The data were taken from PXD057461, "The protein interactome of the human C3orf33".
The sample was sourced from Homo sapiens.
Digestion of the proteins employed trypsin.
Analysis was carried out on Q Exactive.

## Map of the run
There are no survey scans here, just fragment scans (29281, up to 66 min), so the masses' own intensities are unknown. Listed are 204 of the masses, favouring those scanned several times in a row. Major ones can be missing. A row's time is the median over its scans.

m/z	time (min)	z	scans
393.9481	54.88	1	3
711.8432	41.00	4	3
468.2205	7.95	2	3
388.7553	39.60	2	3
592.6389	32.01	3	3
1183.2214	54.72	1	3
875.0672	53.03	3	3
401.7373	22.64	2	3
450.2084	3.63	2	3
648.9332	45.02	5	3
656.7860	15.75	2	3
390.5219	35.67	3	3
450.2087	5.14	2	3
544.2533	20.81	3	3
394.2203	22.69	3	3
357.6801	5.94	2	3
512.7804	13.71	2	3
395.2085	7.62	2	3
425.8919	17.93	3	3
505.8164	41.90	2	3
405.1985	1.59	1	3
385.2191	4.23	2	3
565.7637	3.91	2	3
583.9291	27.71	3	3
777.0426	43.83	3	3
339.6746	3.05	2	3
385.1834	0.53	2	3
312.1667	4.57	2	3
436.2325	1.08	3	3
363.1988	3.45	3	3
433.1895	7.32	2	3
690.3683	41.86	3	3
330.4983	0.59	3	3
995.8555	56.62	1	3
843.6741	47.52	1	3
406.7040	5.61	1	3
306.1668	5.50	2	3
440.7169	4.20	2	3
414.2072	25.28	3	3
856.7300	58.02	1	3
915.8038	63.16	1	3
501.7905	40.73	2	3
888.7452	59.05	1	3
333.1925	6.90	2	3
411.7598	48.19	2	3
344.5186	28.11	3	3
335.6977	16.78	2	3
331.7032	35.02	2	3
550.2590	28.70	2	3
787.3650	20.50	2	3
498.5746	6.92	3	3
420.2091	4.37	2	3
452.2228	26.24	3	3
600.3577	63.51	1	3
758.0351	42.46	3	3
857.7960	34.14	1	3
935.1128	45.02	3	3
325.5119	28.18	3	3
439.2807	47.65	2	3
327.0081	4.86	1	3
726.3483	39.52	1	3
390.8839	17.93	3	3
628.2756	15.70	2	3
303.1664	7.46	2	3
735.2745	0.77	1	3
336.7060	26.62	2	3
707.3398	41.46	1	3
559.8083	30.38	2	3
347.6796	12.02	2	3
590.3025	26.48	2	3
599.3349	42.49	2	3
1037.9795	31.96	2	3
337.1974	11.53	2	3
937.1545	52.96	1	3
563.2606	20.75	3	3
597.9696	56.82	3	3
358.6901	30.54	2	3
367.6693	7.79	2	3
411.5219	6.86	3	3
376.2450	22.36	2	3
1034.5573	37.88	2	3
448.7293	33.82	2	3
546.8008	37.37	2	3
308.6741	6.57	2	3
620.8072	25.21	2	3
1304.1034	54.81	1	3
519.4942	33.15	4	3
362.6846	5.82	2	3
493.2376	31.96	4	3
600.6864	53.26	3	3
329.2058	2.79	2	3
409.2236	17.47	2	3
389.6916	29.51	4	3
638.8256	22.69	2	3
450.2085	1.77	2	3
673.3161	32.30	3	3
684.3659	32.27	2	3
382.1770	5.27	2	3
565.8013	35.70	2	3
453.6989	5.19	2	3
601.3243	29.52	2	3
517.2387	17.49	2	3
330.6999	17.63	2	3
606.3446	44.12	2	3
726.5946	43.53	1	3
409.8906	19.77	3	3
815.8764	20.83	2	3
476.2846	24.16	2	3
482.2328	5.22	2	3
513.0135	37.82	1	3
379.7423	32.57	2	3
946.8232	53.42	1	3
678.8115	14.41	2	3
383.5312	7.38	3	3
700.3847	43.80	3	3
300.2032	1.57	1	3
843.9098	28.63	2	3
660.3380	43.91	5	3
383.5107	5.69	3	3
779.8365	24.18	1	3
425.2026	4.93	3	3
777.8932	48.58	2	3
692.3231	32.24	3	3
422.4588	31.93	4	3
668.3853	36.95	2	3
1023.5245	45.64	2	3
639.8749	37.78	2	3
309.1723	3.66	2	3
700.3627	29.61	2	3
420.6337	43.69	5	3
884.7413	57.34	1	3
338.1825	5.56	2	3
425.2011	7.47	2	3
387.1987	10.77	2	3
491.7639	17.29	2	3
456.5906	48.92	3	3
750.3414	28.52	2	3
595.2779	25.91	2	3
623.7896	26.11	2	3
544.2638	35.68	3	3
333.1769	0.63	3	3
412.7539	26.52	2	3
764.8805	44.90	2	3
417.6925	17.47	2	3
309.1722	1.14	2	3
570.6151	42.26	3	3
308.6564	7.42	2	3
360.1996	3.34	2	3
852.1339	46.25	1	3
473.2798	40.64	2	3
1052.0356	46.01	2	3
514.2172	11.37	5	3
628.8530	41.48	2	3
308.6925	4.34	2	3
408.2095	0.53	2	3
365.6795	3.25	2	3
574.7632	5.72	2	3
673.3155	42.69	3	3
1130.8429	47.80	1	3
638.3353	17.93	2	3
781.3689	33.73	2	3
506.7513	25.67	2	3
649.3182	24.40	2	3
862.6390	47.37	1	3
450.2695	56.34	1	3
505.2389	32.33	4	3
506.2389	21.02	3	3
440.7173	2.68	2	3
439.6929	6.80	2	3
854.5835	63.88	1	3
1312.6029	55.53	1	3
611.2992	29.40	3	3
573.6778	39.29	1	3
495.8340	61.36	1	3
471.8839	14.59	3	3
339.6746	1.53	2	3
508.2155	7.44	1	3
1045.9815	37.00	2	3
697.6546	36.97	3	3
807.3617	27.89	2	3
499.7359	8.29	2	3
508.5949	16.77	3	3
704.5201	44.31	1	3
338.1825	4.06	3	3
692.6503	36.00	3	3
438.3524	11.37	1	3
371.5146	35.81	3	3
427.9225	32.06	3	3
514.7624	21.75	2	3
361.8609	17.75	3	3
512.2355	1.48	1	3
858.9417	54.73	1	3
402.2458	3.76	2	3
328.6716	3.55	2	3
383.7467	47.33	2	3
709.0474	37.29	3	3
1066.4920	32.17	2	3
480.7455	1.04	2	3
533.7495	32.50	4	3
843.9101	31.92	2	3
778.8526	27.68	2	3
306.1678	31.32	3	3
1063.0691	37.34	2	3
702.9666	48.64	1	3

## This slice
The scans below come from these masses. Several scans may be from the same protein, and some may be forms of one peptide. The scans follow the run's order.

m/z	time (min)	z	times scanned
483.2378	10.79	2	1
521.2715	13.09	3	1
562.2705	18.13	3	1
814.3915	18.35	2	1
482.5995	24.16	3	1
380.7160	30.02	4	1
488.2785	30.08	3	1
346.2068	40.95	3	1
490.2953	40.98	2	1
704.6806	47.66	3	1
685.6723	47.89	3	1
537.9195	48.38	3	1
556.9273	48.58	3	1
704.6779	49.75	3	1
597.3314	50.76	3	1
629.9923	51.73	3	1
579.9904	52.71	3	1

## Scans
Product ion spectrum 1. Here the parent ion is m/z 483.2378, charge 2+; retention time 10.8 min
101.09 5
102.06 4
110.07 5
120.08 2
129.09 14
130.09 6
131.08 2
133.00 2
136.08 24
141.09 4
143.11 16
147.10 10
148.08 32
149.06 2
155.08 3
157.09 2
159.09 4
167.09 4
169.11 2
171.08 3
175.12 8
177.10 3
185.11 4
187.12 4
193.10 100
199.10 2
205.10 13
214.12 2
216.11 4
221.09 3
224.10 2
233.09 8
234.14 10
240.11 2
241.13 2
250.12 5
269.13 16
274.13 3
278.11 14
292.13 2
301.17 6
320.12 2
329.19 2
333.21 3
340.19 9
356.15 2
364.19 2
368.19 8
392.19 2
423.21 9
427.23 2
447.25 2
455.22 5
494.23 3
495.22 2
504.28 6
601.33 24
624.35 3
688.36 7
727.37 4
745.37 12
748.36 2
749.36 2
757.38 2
Possible sequences:
- [Carbamidomethyl]-YGSPGNVSK (high, 85%)
Protein: Importin-7 (IPO7, O95373)
Fragment ions: 130.09 is y1-NH3, 136.08 is immonium Y, 155.08 is internal PG, 193.10 is a1, 214.12 is internal NV, 221.09 is b1, 234.14 is y2, 250.12 is a2, 269.13 is internal PGN, 278.11 is b2, 301.17 is y6 2+, 333.21 is y3, 356.15 is internal SPGN, 364.19 is y8-H2O 2+, 368.19 is internal PGNV, 447.25 is y4, 455.22 is internal PGNVS, 504.28 is y5, 601.33 is y6, 688.36 is y7, 727.37 is y8-H2O, 745.37 is y8

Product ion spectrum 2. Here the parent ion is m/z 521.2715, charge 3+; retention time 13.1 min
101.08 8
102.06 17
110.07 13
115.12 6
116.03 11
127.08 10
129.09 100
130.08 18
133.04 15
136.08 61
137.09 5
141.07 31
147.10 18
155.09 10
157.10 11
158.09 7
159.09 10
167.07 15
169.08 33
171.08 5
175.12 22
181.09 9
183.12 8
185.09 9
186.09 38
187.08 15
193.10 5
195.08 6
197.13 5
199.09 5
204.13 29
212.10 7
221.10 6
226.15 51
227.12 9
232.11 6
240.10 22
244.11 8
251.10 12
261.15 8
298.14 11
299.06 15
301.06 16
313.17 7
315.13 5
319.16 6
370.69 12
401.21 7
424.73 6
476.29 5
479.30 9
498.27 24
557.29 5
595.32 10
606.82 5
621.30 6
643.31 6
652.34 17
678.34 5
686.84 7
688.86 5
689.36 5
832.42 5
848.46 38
Possible sequences:
- ANESSPKPVGPPPER (very high, 99%)
Protein: Allograft inflammatory factor 1-like (AIF1L, Q9BQI0)
Fragment ions: 102.06 is immonium E, 158.09 is a2, 175.12 is y1, 315.13 is b3, 401.21 is y3, 424.73 is y8 2+, 498.27 is y4, 595.32 is y5, 652.34 is y6, 688.86 is y13 2+, 689.36 is y13 2+ 13C, 848.46 is y8

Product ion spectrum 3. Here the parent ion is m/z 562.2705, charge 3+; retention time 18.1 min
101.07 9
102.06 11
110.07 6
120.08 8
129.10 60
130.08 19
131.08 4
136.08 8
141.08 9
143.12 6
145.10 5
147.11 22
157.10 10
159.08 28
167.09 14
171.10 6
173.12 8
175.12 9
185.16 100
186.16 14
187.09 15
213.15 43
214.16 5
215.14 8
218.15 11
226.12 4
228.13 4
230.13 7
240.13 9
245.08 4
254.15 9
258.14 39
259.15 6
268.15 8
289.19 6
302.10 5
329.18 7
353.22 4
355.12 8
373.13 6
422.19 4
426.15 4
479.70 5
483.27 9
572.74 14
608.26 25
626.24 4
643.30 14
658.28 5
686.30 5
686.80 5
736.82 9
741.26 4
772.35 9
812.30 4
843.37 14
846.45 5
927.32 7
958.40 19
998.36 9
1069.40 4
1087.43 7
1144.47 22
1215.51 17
Possible sequences:
- VLTGVAGEDAEC[Carbamidomethyl]H[Carbamidomethyl]AAK (high, 90%)
Protein: Importin-7 (IPO7, O95373)
Fragment ions: 102.06 is immonium E, 110.07 is immonium H, 131.08 is internal TG-CO, 145.10 is y3 2+, 147.11 is y1, 157.10 is internal GV, 159.08 is internal TG, 185.16 is a2, 215.14 is internal LT, 218.15 is y2, 228.13 is internal GVA, 245.08 is internal ED, 289.19 is y3, 302.10 is internal GED, 329.18 is internal TGVA, 353.22 is b4-H2O, 355.12 is internal C[Carbamidomethyl]H[Carbamidomethyl], 373.13 is internal AGED, 422.19 is y7 2+, 426.15 is internal C[Carbamidomethyl]H[Carbamidomethyl]A, 479.70 is y8 2+, 483.27 is y4, 572.74 is y10 2+, 608.26 is y11 2+, 643.30 is y5, 686.30 is y13 2+, 686.80 is y13 2+ 13C, 736.82 is y14 2+, 772.35 is y6, 843.37 is y7, 958.40 is y8, 1144.47 is y10, 1215.51 is y11

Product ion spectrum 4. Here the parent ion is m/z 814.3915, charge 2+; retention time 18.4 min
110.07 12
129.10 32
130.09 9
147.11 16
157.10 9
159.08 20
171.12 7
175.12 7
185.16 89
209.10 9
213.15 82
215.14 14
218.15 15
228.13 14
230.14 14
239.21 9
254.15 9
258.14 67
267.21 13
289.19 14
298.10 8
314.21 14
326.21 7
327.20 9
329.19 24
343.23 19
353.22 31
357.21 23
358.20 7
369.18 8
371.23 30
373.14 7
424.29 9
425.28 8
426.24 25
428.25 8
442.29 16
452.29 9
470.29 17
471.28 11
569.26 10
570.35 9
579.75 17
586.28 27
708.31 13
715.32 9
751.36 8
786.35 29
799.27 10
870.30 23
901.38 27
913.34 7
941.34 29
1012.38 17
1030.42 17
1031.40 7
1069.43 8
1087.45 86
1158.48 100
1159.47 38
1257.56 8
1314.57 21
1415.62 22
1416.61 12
Compared with scan 3, this peptide measures about 57.02 Da lighter. Recurring here: that scan's y1, y2 and y3. Moved by the same mass: scan 3's y4 to 426.24, y5 to 586.28, y6 to 715.32, y7 to 786.35, y8 to 901.38.
Possible sequences:
- VLTGVAGEDAEC[Carbamidomethyl]HAAK (very high, 99%)
Protein: Importin-7 (IPO7, O95373)
Fragment ions: 110.07 is immonium H, 130.09 is y1-NH3, 147.11 is y1, 157.10 is internal GV, 159.08 is internal TG, 185.16 is a2, 209.10 is internal HA, 215.14 is internal LT, 218.15 is y2, 228.13 is internal GVA, 258.14 is internal TGV, 289.19 is y3, 298.10 is internal C[Carbamidomethyl]H, 314.21 is b3, 343.23 is a4, 353.22 is b4-H2O, 371.23 is b4, 373.14 is internal AGED, 426.24 is y4, 452.29 is b5-H2O, 579.75 is y11 2+, 586.28 is y5, 708.31 is y14 2+, 715.32 is y6, 786.35 is y7, 901.38 is y8, 1030.42 is y9, 1069.43 is y10-H2O, 1087.45 is y10, 1158.48 is y11, 1257.56 is y12, 1314.57 is y13, 1415.62 is y14

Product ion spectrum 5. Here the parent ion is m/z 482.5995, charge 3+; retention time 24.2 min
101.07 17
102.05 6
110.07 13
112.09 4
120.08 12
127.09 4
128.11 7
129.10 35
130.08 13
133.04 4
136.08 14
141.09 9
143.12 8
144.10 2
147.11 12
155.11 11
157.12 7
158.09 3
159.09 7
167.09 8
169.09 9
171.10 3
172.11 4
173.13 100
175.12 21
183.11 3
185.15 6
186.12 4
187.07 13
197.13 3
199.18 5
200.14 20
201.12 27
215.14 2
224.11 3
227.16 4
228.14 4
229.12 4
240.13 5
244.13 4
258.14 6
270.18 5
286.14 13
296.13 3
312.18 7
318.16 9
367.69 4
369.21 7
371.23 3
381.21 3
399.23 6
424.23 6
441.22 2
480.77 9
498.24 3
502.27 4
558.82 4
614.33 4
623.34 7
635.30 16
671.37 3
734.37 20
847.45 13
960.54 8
Possible sequences:
- TVEGVLIVH[Carbamidomethyl]EHR (low, 45%)
- TVEGVLIVHEH[Carbamidomethyl]R (very low, 15%)
- TVEGVLIVHE[Carbamidomethyl]HR (very low, 10%)
Positional isomers that this scan does not fully resolve.
Protein: Cleavage and polyadenylation specificity factor subunit 5 (NUDT21, O43809), if the peptide is right
Fragment ions, taking the likeliest candidate: 102.05 is immonium E, 158.09 is y1-NH3, 173.13 is a2, 175.12 is y1, 183.11 is b2-H2O, 187.07 is internal EG, 201.12 is b2, 229.12 is internal VE, 270.18 is internal GVL, 286.14 is internal VEG, 312.18 is y2, 318.16 is y4 2+, 367.69 is y5 2+, 399.23 is internal EGVL, 424.23 is y6 2+, 441.22 is y3, 480.77 is y7 2+, 558.82 is y9 2+, 614.33 is y10-H2O 2+, 623.34 is y10 2+, 635.30 is y4, 734.37 is y5, 847.45 is y6, 960.54 is y7

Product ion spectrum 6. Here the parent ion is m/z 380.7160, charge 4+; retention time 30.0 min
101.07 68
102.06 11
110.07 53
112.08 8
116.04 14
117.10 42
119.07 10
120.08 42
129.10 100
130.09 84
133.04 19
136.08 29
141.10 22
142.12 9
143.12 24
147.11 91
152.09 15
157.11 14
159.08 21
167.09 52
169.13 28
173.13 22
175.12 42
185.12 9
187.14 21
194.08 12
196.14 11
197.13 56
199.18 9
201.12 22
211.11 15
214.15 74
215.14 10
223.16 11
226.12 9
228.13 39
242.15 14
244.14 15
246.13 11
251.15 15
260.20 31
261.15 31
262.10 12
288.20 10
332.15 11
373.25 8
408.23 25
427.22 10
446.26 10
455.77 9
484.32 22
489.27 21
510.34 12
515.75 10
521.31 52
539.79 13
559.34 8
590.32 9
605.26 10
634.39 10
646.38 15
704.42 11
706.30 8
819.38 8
Possible sequences:
- VQLTTC[Carbamidomethyl]IH[Carbamidomethyl]HIIK (moderate, 70%)
Protein: Importin-7 (IPO7, O95373), if the peptide is right
Fragment ions: 110.07 is immonium H, 130.09 is y1-NH3, 133.04 is immonium C(cam), 147.11 is y1, 187.14 is y3 2+, 211.11 is b2-NH3, 228.13 is b2, 260.20 is y2, 489.27 is y7 2+, 510.34 is y4, 539.79 is y8 2+, 590.32 is y9 2+, 605.26 is internal C[Carbamidomethyl]IH[Carbamidomethyl]H, 704.42 is y5

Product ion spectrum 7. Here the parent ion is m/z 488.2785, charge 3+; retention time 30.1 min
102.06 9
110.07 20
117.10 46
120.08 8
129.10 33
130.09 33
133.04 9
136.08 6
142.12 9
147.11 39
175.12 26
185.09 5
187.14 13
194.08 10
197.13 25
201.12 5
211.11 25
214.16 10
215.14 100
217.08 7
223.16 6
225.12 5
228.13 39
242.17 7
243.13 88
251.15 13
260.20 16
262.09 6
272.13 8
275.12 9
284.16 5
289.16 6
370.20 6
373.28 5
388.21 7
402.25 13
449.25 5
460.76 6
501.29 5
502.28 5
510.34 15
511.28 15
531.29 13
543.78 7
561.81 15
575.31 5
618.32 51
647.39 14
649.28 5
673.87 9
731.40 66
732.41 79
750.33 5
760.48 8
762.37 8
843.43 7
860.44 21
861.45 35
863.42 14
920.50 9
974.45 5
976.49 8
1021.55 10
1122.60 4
Possible sequences:
- VQLTTC[Carbamidomethyl]IHHIIK (very high, 99%)
Protein: Importin-7 (IPO7, O95373)
Fragment ions: 110.07 is immonium H, 130.09 is y1-NH3, 133.04 is immonium C(cam), 147.11 is y1, 187.14 is y3 2+, 211.11 is b2-NH3, 228.13 is b2, 260.20 is y2, 373.28 is y3, 388.21 is internal IHH, 460.76 is y7 2+, 501.29 is internal IHHI, 502.28 is y8-H2O 2+, 510.34 is y4, 511.28 is y8 2+, 561.81 is y9 2+, 647.39 is y5, 673.87 is y11-NH3 2+, 760.48 is y6, 920.50 is y7, 1021.55 is y8, 1122.60 is y9

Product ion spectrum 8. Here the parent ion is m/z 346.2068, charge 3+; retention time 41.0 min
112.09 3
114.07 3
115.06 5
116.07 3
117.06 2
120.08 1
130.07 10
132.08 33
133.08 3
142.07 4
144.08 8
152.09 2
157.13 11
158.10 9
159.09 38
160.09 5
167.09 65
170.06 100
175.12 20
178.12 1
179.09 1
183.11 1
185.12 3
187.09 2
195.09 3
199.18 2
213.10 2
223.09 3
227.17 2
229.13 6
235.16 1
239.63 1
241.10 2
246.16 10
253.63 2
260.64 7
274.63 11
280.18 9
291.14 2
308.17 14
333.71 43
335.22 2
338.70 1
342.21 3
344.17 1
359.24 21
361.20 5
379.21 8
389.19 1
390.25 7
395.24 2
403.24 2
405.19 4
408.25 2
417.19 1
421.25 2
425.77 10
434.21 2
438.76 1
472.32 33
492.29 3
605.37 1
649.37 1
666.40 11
Possible sequences:
- WALH[Carbamidomethyl]ILAR (high, 90%)
Protein: Importin-7 (IPO7, O95373)
Fragment ions: 112.09 is immonium R-NH3, 159.09 is immonium W, 175.12 is y1, 229.13 is y2-NH3, 246.16 is y2, 333.71 is y5 2+, 342.21 is y3-NH3, 359.24 is y3, 379.21 is internal ALH[Carbamidomethyl], 390.25 is y6 2+, 421.25 is internal LH[Carbamidomethyl]I, 425.77 is y7 2+, 472.32 is y4, 492.29 is internal ALH[Carbamidomethyl]I, 649.37 is y5-NH3, 666.40 is y5

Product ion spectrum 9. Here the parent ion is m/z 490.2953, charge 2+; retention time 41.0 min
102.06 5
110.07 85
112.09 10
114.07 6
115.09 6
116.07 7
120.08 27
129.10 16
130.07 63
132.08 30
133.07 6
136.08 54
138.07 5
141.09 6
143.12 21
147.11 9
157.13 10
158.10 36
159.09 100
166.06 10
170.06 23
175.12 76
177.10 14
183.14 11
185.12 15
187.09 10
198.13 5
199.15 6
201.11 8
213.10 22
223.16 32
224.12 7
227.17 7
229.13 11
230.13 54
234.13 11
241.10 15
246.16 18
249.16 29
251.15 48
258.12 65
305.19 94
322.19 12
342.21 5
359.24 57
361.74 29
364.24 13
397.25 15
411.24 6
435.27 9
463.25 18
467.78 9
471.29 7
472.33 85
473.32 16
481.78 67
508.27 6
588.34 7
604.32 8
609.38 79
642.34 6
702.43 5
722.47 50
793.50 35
Against scan 8, this peptide measures about 57.02 Da lighter. Recurring here: that scan's y1, y2, y3 and y4. Moved by the same mass, divided by the ion's charge: scan 8's y5 to 609.38, y5 2+ to 305.19, y6 2+ to 361.74, y7 2+ to 397.25.
Possible sequences:
- WALHILAR (very high, 99%)
Protein: Importin-7 (IPO7, O95373)
Fragment ions: 110.07 is immonium H, 112.09 is immonium R-NH3, 159.09 is immonium W, 175.12 is y1, 223.16 is internal LH-CO, 227.17 is internal IL, 229.13 is y2-NH3, 230.13 is a2, 246.16 is y2, 251.15 is internal LH, 258.12 is b2, 305.19 is y5 2+, 322.19 is internal ALH, 342.21 is y3-NH3, 359.24 is y3, 361.74 is y6 2+, 364.24 is internal LHI, 397.25 is y7 2+, 472.33 is y4, 481.78 is p-NH3 2+, 508.27 is b4, 609.38 is y5, 722.47 is y6, 793.50 is y7

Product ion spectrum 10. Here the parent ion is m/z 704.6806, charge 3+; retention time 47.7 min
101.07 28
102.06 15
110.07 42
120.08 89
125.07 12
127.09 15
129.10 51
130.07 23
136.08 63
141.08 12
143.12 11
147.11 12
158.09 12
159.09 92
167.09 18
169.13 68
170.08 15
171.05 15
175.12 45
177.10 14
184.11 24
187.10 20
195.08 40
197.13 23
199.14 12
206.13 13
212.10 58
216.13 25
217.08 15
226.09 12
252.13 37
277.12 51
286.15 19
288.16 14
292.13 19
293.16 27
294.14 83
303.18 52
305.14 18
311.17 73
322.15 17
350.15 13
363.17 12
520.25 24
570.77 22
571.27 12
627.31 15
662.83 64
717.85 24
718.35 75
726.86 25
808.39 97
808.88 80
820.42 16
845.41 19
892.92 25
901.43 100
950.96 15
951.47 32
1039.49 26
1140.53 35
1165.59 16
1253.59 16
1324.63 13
Possible sequences:
- NPVWYQALTH[Carbamidomethyl]GLNEEQR (moderate, 80%)
Protein: Importin-7 (IPO7, O95373), if the peptide is right
Fragment ions: 101.07 is immonium Q, 102.06 is immonium E, 110.07 is immonium H, 136.08 is immonium Y, 158.09 is y1-NH3, 159.09 is immonium W, 175.12 is y1, 184.11 is a2, 195.08 is b2-NH3, 197.13 is internal PV, 212.10 is b2, 286.15 is y2-NH3, 292.13 is internal YQ, 293.16 is b3-H2O, 294.14 is b3-NH3, 303.18 is y2, 311.17 is b3, 322.15 is internal WY-CO, 350.15 is internal WY, 363.17 is internal YQA, 520.25 is y8 2+, 570.77 is y9 2+, 627.31 is y10 2+, 662.83 is b11 2+, 717.85 is y12-H2O 2+, 718.35 is y12-NH3 2+, 726.86 is y12 2+, 808.39 is y13 2+, 845.41 is y7, 892.92 is y14-NH3 2+, 901.43 is y14 2+, 950.96 is y15 2+, 951.47 is y15 2+ 13C, 1039.49 is y8, 1140.53 is y9, 1324.63 is b11

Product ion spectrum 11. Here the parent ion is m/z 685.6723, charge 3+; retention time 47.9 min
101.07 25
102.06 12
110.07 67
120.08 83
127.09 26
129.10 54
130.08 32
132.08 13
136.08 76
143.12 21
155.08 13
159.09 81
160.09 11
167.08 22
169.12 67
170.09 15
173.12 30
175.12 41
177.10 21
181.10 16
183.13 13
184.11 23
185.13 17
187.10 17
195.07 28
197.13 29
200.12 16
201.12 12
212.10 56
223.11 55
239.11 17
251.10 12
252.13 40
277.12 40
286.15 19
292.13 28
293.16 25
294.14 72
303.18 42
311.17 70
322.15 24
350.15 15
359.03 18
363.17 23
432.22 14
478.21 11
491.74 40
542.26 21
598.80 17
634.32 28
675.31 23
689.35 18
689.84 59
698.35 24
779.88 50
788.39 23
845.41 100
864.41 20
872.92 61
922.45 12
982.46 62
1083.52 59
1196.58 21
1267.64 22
Possible sequences:
- NPVWYQALTHGLNEEQR (very high, 99%)
Protein: Importin-7 (IPO7, O95373)
Fragment ions: 101.07 is immonium Q, 102.06 is immonium E, 110.07 is immonium H, 136.08 is immonium Y, 159.09 is immonium W, 175.12 is y1, 184.11 is a2, 185.13 is internal AL, 195.07 is b2-NH3, 197.13 is internal PV, 212.10 is b2, 286.15 is y2-NH3, 292.13 is internal YQ, 293.16 is b3-H2O, 294.14 is b3-NH3, 303.18 is y2, 311.17 is b3, 322.15 is internal WY-CO, 350.15 is internal WY, 363.17 is internal YQA, 432.22 is y3, 478.21 is internal WYQ, 491.74 is y8 2+, 542.26 is y9 2+, 598.80 is y10 2+, 675.31 is y5, 689.35 is y12-H2O 2+, 689.84 is y12-NH3 2+, 698.35 is y12 2+, 779.88 is y13 2+, 788.39 is y6, 845.41 is y7, 864.41 is y14-NH3 2+, 872.92 is y14 2+, 922.45 is y15 2+, 982.46 is y8, 1083.52 is y9, 1196.58 is y10

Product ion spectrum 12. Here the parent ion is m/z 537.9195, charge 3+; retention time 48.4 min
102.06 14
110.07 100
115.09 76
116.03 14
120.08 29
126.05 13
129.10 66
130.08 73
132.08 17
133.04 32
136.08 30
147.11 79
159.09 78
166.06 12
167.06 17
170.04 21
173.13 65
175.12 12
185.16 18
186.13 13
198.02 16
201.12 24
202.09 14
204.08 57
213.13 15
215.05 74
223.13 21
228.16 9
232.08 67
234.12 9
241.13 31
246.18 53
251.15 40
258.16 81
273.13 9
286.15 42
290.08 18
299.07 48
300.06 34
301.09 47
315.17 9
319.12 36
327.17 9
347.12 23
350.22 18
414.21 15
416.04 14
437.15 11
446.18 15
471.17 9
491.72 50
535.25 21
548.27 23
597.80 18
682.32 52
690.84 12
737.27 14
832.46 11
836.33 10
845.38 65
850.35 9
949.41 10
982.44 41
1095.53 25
Possible sequences:
- AC[Carbamidomethyl]WVLHYFC[Carbamidomethyl]EVK (very high, 99%)
Protein: Importin-7 (IPO7, O95373)
Fragment ions: 102.06 is immonium E, 110.07 is immonium H, 120.08 is immonium F, 129.10 is y1-H2O, 133.04 is immonium C(cam), 136.08 is immonium Y, 147.11 is y1, 159.09 is immonium W, 204.08 is a2, 232.08 is b2, 246.18 is y2, 350.22 is internal VLH, 414.21 is internal LHY, 437.15 is internal FC[Carbamidomethyl]E, 446.18 is internal C[Carbamidomethyl]WV, 471.17 is internal YFC[Carbamidomethyl], 491.72 is y7 2+, 535.25 is y4, 548.27 is y8 2+, 597.80 is y9 2+, 682.32 is y5, 690.84 is y10 2+, 845.38 is y6, 982.44 is y7, 1095.53 is y8

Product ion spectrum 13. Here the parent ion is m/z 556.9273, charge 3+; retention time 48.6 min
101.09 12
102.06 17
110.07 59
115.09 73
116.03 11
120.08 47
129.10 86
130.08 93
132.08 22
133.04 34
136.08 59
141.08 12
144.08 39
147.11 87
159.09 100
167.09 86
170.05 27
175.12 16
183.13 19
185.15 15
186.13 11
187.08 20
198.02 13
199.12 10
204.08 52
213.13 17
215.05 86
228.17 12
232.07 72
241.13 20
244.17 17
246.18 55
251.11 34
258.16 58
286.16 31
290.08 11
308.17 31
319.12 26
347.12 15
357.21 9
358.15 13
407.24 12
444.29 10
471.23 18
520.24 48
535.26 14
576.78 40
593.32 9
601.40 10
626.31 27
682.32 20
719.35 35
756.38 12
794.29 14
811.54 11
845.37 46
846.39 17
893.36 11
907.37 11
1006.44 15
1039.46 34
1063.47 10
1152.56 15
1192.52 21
Compared with scan 12, the neutral mass is about 57.02 Da heavier. Recurring here: scan 12's b2, y1, y2, y4 and y5. Moved by the same mass, divided by the ion's charge: that scan's y7 to 1039.46, y7 2+ to 520.24, y8 to 1152.56, y8 2+ to 576.78, y9 2+ to 626.31.
Possible sequences:
- AC[Carbamidomethyl]WVLH[Carbamidomethyl]YFC[Carbamidomethyl]EVK (moderate, 75%)
Protein: Importin-7 (IPO7, O95373), if the peptide is right
Fragment ions: 102.06 is immonium E, 110.07 is immonium H, 120.08 is immonium F, 129.10 is y1-H2O, 133.04 is immonium C(cam), 136.08 is immonium Y, 147.11 is y1, 204.08 is a2, 228.17 is y2-H2O, 232.07 is b2, 246.18 is y2, 357.21 is y3-H2O, 471.23 is internal LH[Carbamidomethyl]Y, 520.24 is y7 2+, 535.26 is y4, 576.78 is y8 2+, 593.32 is internal WVLH[Carbamidomethyl], 626.31 is y9 2+, 682.32 is y5, 719.35 is y10 2+, 1039.46 is y7, 1152.56 is y8

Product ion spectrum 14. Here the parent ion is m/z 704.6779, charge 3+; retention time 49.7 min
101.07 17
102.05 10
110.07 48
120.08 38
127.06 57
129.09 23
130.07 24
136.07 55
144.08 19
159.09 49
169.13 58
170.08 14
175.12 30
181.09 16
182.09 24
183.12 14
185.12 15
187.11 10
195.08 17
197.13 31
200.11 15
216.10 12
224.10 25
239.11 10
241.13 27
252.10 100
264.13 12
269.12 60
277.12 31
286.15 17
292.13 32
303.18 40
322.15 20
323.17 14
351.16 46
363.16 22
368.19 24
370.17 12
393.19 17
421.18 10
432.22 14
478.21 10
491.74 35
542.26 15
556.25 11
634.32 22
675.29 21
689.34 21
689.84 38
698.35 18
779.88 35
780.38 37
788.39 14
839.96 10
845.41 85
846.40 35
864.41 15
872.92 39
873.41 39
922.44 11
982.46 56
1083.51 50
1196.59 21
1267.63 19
Compared with scan 11, this peptide measures about 57.02 Da heavier. Shared peaks include scan 11's y8 2+, y9, y9 2+, y10, y12 2+, y13 2+, y14 2+ and y15 2+. Shifted by that mass: scan 11's b2 to 269.12, b3 to 368.19.
Possible sequences:
- [Carbamidomethyl]-NPVWYQALTHGLNEEQR (low, 50%)
Protein: Importin-7 (IPO7, O95373), if the peptide is right
Fragment ions: 101.07 is immonium Q, 102.05 is immonium E, 110.07 is immonium H, 136.07 is immonium Y, 144.08 is a1, 159.09 is immonium W, 175.12 is y1, 197.13 is internal PV, 239.11 is internal TH, 241.13 is a2, 252.10 is b2-NH3, 264.13 is internal YQ-CO, 269.12 is b2, 286.15 is y2-NH3, 292.13 is internal YQ, 303.18 is y2, 351.16 is b3-NH3, 363.16 is internal YQA, 368.19 is b3, 432.22 is y3, 478.21 is internal WYQ, 491.74 is y8 2+, 542.26 is y9 2+, 634.32 is b10 2+, 675.29 is y5, 689.34 is y12-H2O 2+, 689.84 is y12-NH3 2+, 698.35 is y12 2+, 779.88 is y13 2+, 780.38 is y13 2+ 13C, 788.39 is y6, 864.41 is y14-NH3 2+, 872.92 is y14 2+, 922.44 is y15 2+, 982.46 is y8, 1083.51 is y9, 1196.59 is y10, 1267.63 is b10

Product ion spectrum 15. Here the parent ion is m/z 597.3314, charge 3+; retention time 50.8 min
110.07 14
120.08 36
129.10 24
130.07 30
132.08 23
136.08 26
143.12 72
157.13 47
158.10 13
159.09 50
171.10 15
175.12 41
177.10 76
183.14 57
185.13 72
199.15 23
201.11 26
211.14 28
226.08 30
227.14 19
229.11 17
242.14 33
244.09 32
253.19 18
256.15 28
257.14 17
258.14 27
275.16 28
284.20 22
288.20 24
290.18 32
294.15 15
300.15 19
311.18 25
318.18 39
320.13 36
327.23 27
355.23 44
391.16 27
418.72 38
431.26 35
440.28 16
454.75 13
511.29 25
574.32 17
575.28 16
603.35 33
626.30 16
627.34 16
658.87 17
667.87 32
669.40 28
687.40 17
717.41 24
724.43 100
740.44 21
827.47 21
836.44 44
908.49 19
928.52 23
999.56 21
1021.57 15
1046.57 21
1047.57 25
Possible sequences:
- ENIVEAIIH[Carbamidomethyl]SPELIR (low, 60%)
- ENIVEAIIHSPE[Carbamidomethyl]LIR (very low, 10%)
Positional isomers that this scan does not fully resolve.
Protein: Importin-7 (IPO7, O95373), if the peptide is right
Fragment ions, taking the likeliest candidate: 110.07 is immonium H, 175.12 is y1, 226.08 is b2-H2O, 244.09 is b2, 288.20 is y2, 454.75 is y7 2+, 511.29 is y8 2+, 603.35 is y10 2+, 658.87 is y11-H2O 2+, 667.87 is y11 2+, 717.41 is y12 2+, 908.49 is y7, 1021.57 is y8

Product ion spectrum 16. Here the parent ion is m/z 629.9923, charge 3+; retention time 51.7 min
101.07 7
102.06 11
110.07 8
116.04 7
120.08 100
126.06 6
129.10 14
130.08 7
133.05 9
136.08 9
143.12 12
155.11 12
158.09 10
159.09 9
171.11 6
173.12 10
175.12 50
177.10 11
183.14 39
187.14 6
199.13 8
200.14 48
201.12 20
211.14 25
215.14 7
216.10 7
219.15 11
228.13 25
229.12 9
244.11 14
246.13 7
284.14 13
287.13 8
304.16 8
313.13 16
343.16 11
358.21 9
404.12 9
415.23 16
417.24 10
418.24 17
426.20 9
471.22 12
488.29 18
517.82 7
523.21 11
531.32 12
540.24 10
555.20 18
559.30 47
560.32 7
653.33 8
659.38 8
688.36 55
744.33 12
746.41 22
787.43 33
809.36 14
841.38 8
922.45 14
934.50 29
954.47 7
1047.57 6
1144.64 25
Possible sequences:
- [Carbamidomethyl]-GIDQC[Carbamidomethyl]IPLFVEAALER (moderate, 65%)
Protein: Importin-7 (IPO7, O95373), if the peptide is right
Fragment ions: 101.07 is immonium Q, 102.06 is immonium E, 120.08 is immonium F, 158.09 is y1-NH3, 175.12 is y1, 200.14 is a2, 211.14 is internal IP, 228.13 is b2, 229.12 is internal ID, 287.13 is y2-NH3, 304.16 is y2, 343.16 is b3, 358.21 is internal PLF, 404.12 is internal DQC[Carbamidomethyl], 417.24 is y3, 471.22 is b4, 488.29 is y4, 688.36 is y6, 744.33 is b6, 787.43 is y7, 841.38 is b7, 934.50 is y8, 954.47 is b8, 1047.57 is y9, 1144.64 is y10

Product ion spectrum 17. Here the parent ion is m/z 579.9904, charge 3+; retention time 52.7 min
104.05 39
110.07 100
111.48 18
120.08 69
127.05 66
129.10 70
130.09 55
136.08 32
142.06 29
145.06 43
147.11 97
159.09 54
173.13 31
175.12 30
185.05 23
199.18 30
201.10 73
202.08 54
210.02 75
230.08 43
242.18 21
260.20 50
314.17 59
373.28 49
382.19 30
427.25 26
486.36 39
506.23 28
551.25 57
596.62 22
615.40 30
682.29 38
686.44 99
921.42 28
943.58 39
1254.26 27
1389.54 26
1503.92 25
Possible sequences:
- [Carbamidomethyl]-DGALHMIGSLAEILLK (moderate, 65%)
Protein: Importin-7 (IPO7, O95373), if the peptide is right
Fragment ions: 104.05 is immonium M, 110.07 is immonium H, 129.10 is y1-H2O, 130.09 is y1-NH3, 145.06 is a1, 147.11 is y1, 202.08 is a2, 230.08 is b2, 242.18 is y2-H2O, 260.20 is y2, 314.17 is internal LAE, 373.28 is y3, 382.19 is internal LHM, 486.36 is y4, 551.25 is b5, 615.40 is y5, 682.29 is b6, 686.44 is y6, 921.42 is b9-H2O, 943.58 is y9

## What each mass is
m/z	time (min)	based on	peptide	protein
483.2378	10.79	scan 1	[Carbamidomethyl]-YGSPGNVSK	IPO7
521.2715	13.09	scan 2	ANESSPKPVGPPPER	AIF1L
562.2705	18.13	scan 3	VLTGVAGEDAEC[Carbamidomethyl]H[Carbamidomethyl]AAK	IPO7
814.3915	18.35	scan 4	VLTGVAGEDAEC[Carbamidomethyl]HAAK	IPO7
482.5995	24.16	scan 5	TVEGVLIVH[Carbamidomethyl]EHR (only a guess)	NUDT21, if the peptide is right
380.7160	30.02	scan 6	VQLTTC[Carbamidomethyl]IH[Carbamidomethyl]HIIK (uncertain)	IPO7, if the peptide is right
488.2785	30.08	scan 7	VQLTTC[Carbamidomethyl]IHHIIK	IPO7
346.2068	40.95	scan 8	WALH[Carbamidomethyl]ILAR	IPO7
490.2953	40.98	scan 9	WALHILAR	IPO7
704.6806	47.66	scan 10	NPVWYQALTH[Carbamidomethyl]GLNEEQR (uncertain)	IPO7, if the peptide is right
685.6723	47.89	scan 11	NPVWYQALTHGLNEEQR	IPO7
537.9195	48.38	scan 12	AC[Carbamidomethyl]WVLHYFC[Carbamidomethyl]EVK	IPO7
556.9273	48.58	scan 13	AC[Carbamidomethyl]WVLH[Carbamidomethyl]YFC[Carbamidomethyl]EVK (uncertain)	IPO7, if the peptide is right
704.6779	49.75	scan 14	[Carbamidomethyl]-NPVWYQALTHGLNEEQR (uncertain)	IPO7, if the peptide is right
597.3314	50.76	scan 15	ENIVEAIIH[Carbamidomethyl]SPELIR (uncertain)	IPO7, if the peptide is right
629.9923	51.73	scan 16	[Carbamidomethyl]-GIDQC[Carbamidomethyl]IPLFVEAALER (uncertain)	IPO7, if the peptide is right
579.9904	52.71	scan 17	[Carbamidomethyl]-DGALHMIGSLAEILLK (uncertain)	IPO7, if the peptide is right

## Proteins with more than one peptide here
- Scans 1, 3, 4, 7, 8, 9, 11 and 12: 6 peptides of Importin-7 (IPO7, O95373). These scans cover residues 108-119, 263-270, 275-283, 476-487, 725-740 and 973-989 of its 1038 residues. Scans 6, 10, 13, 14, 15, 16 and 17 may belong here too.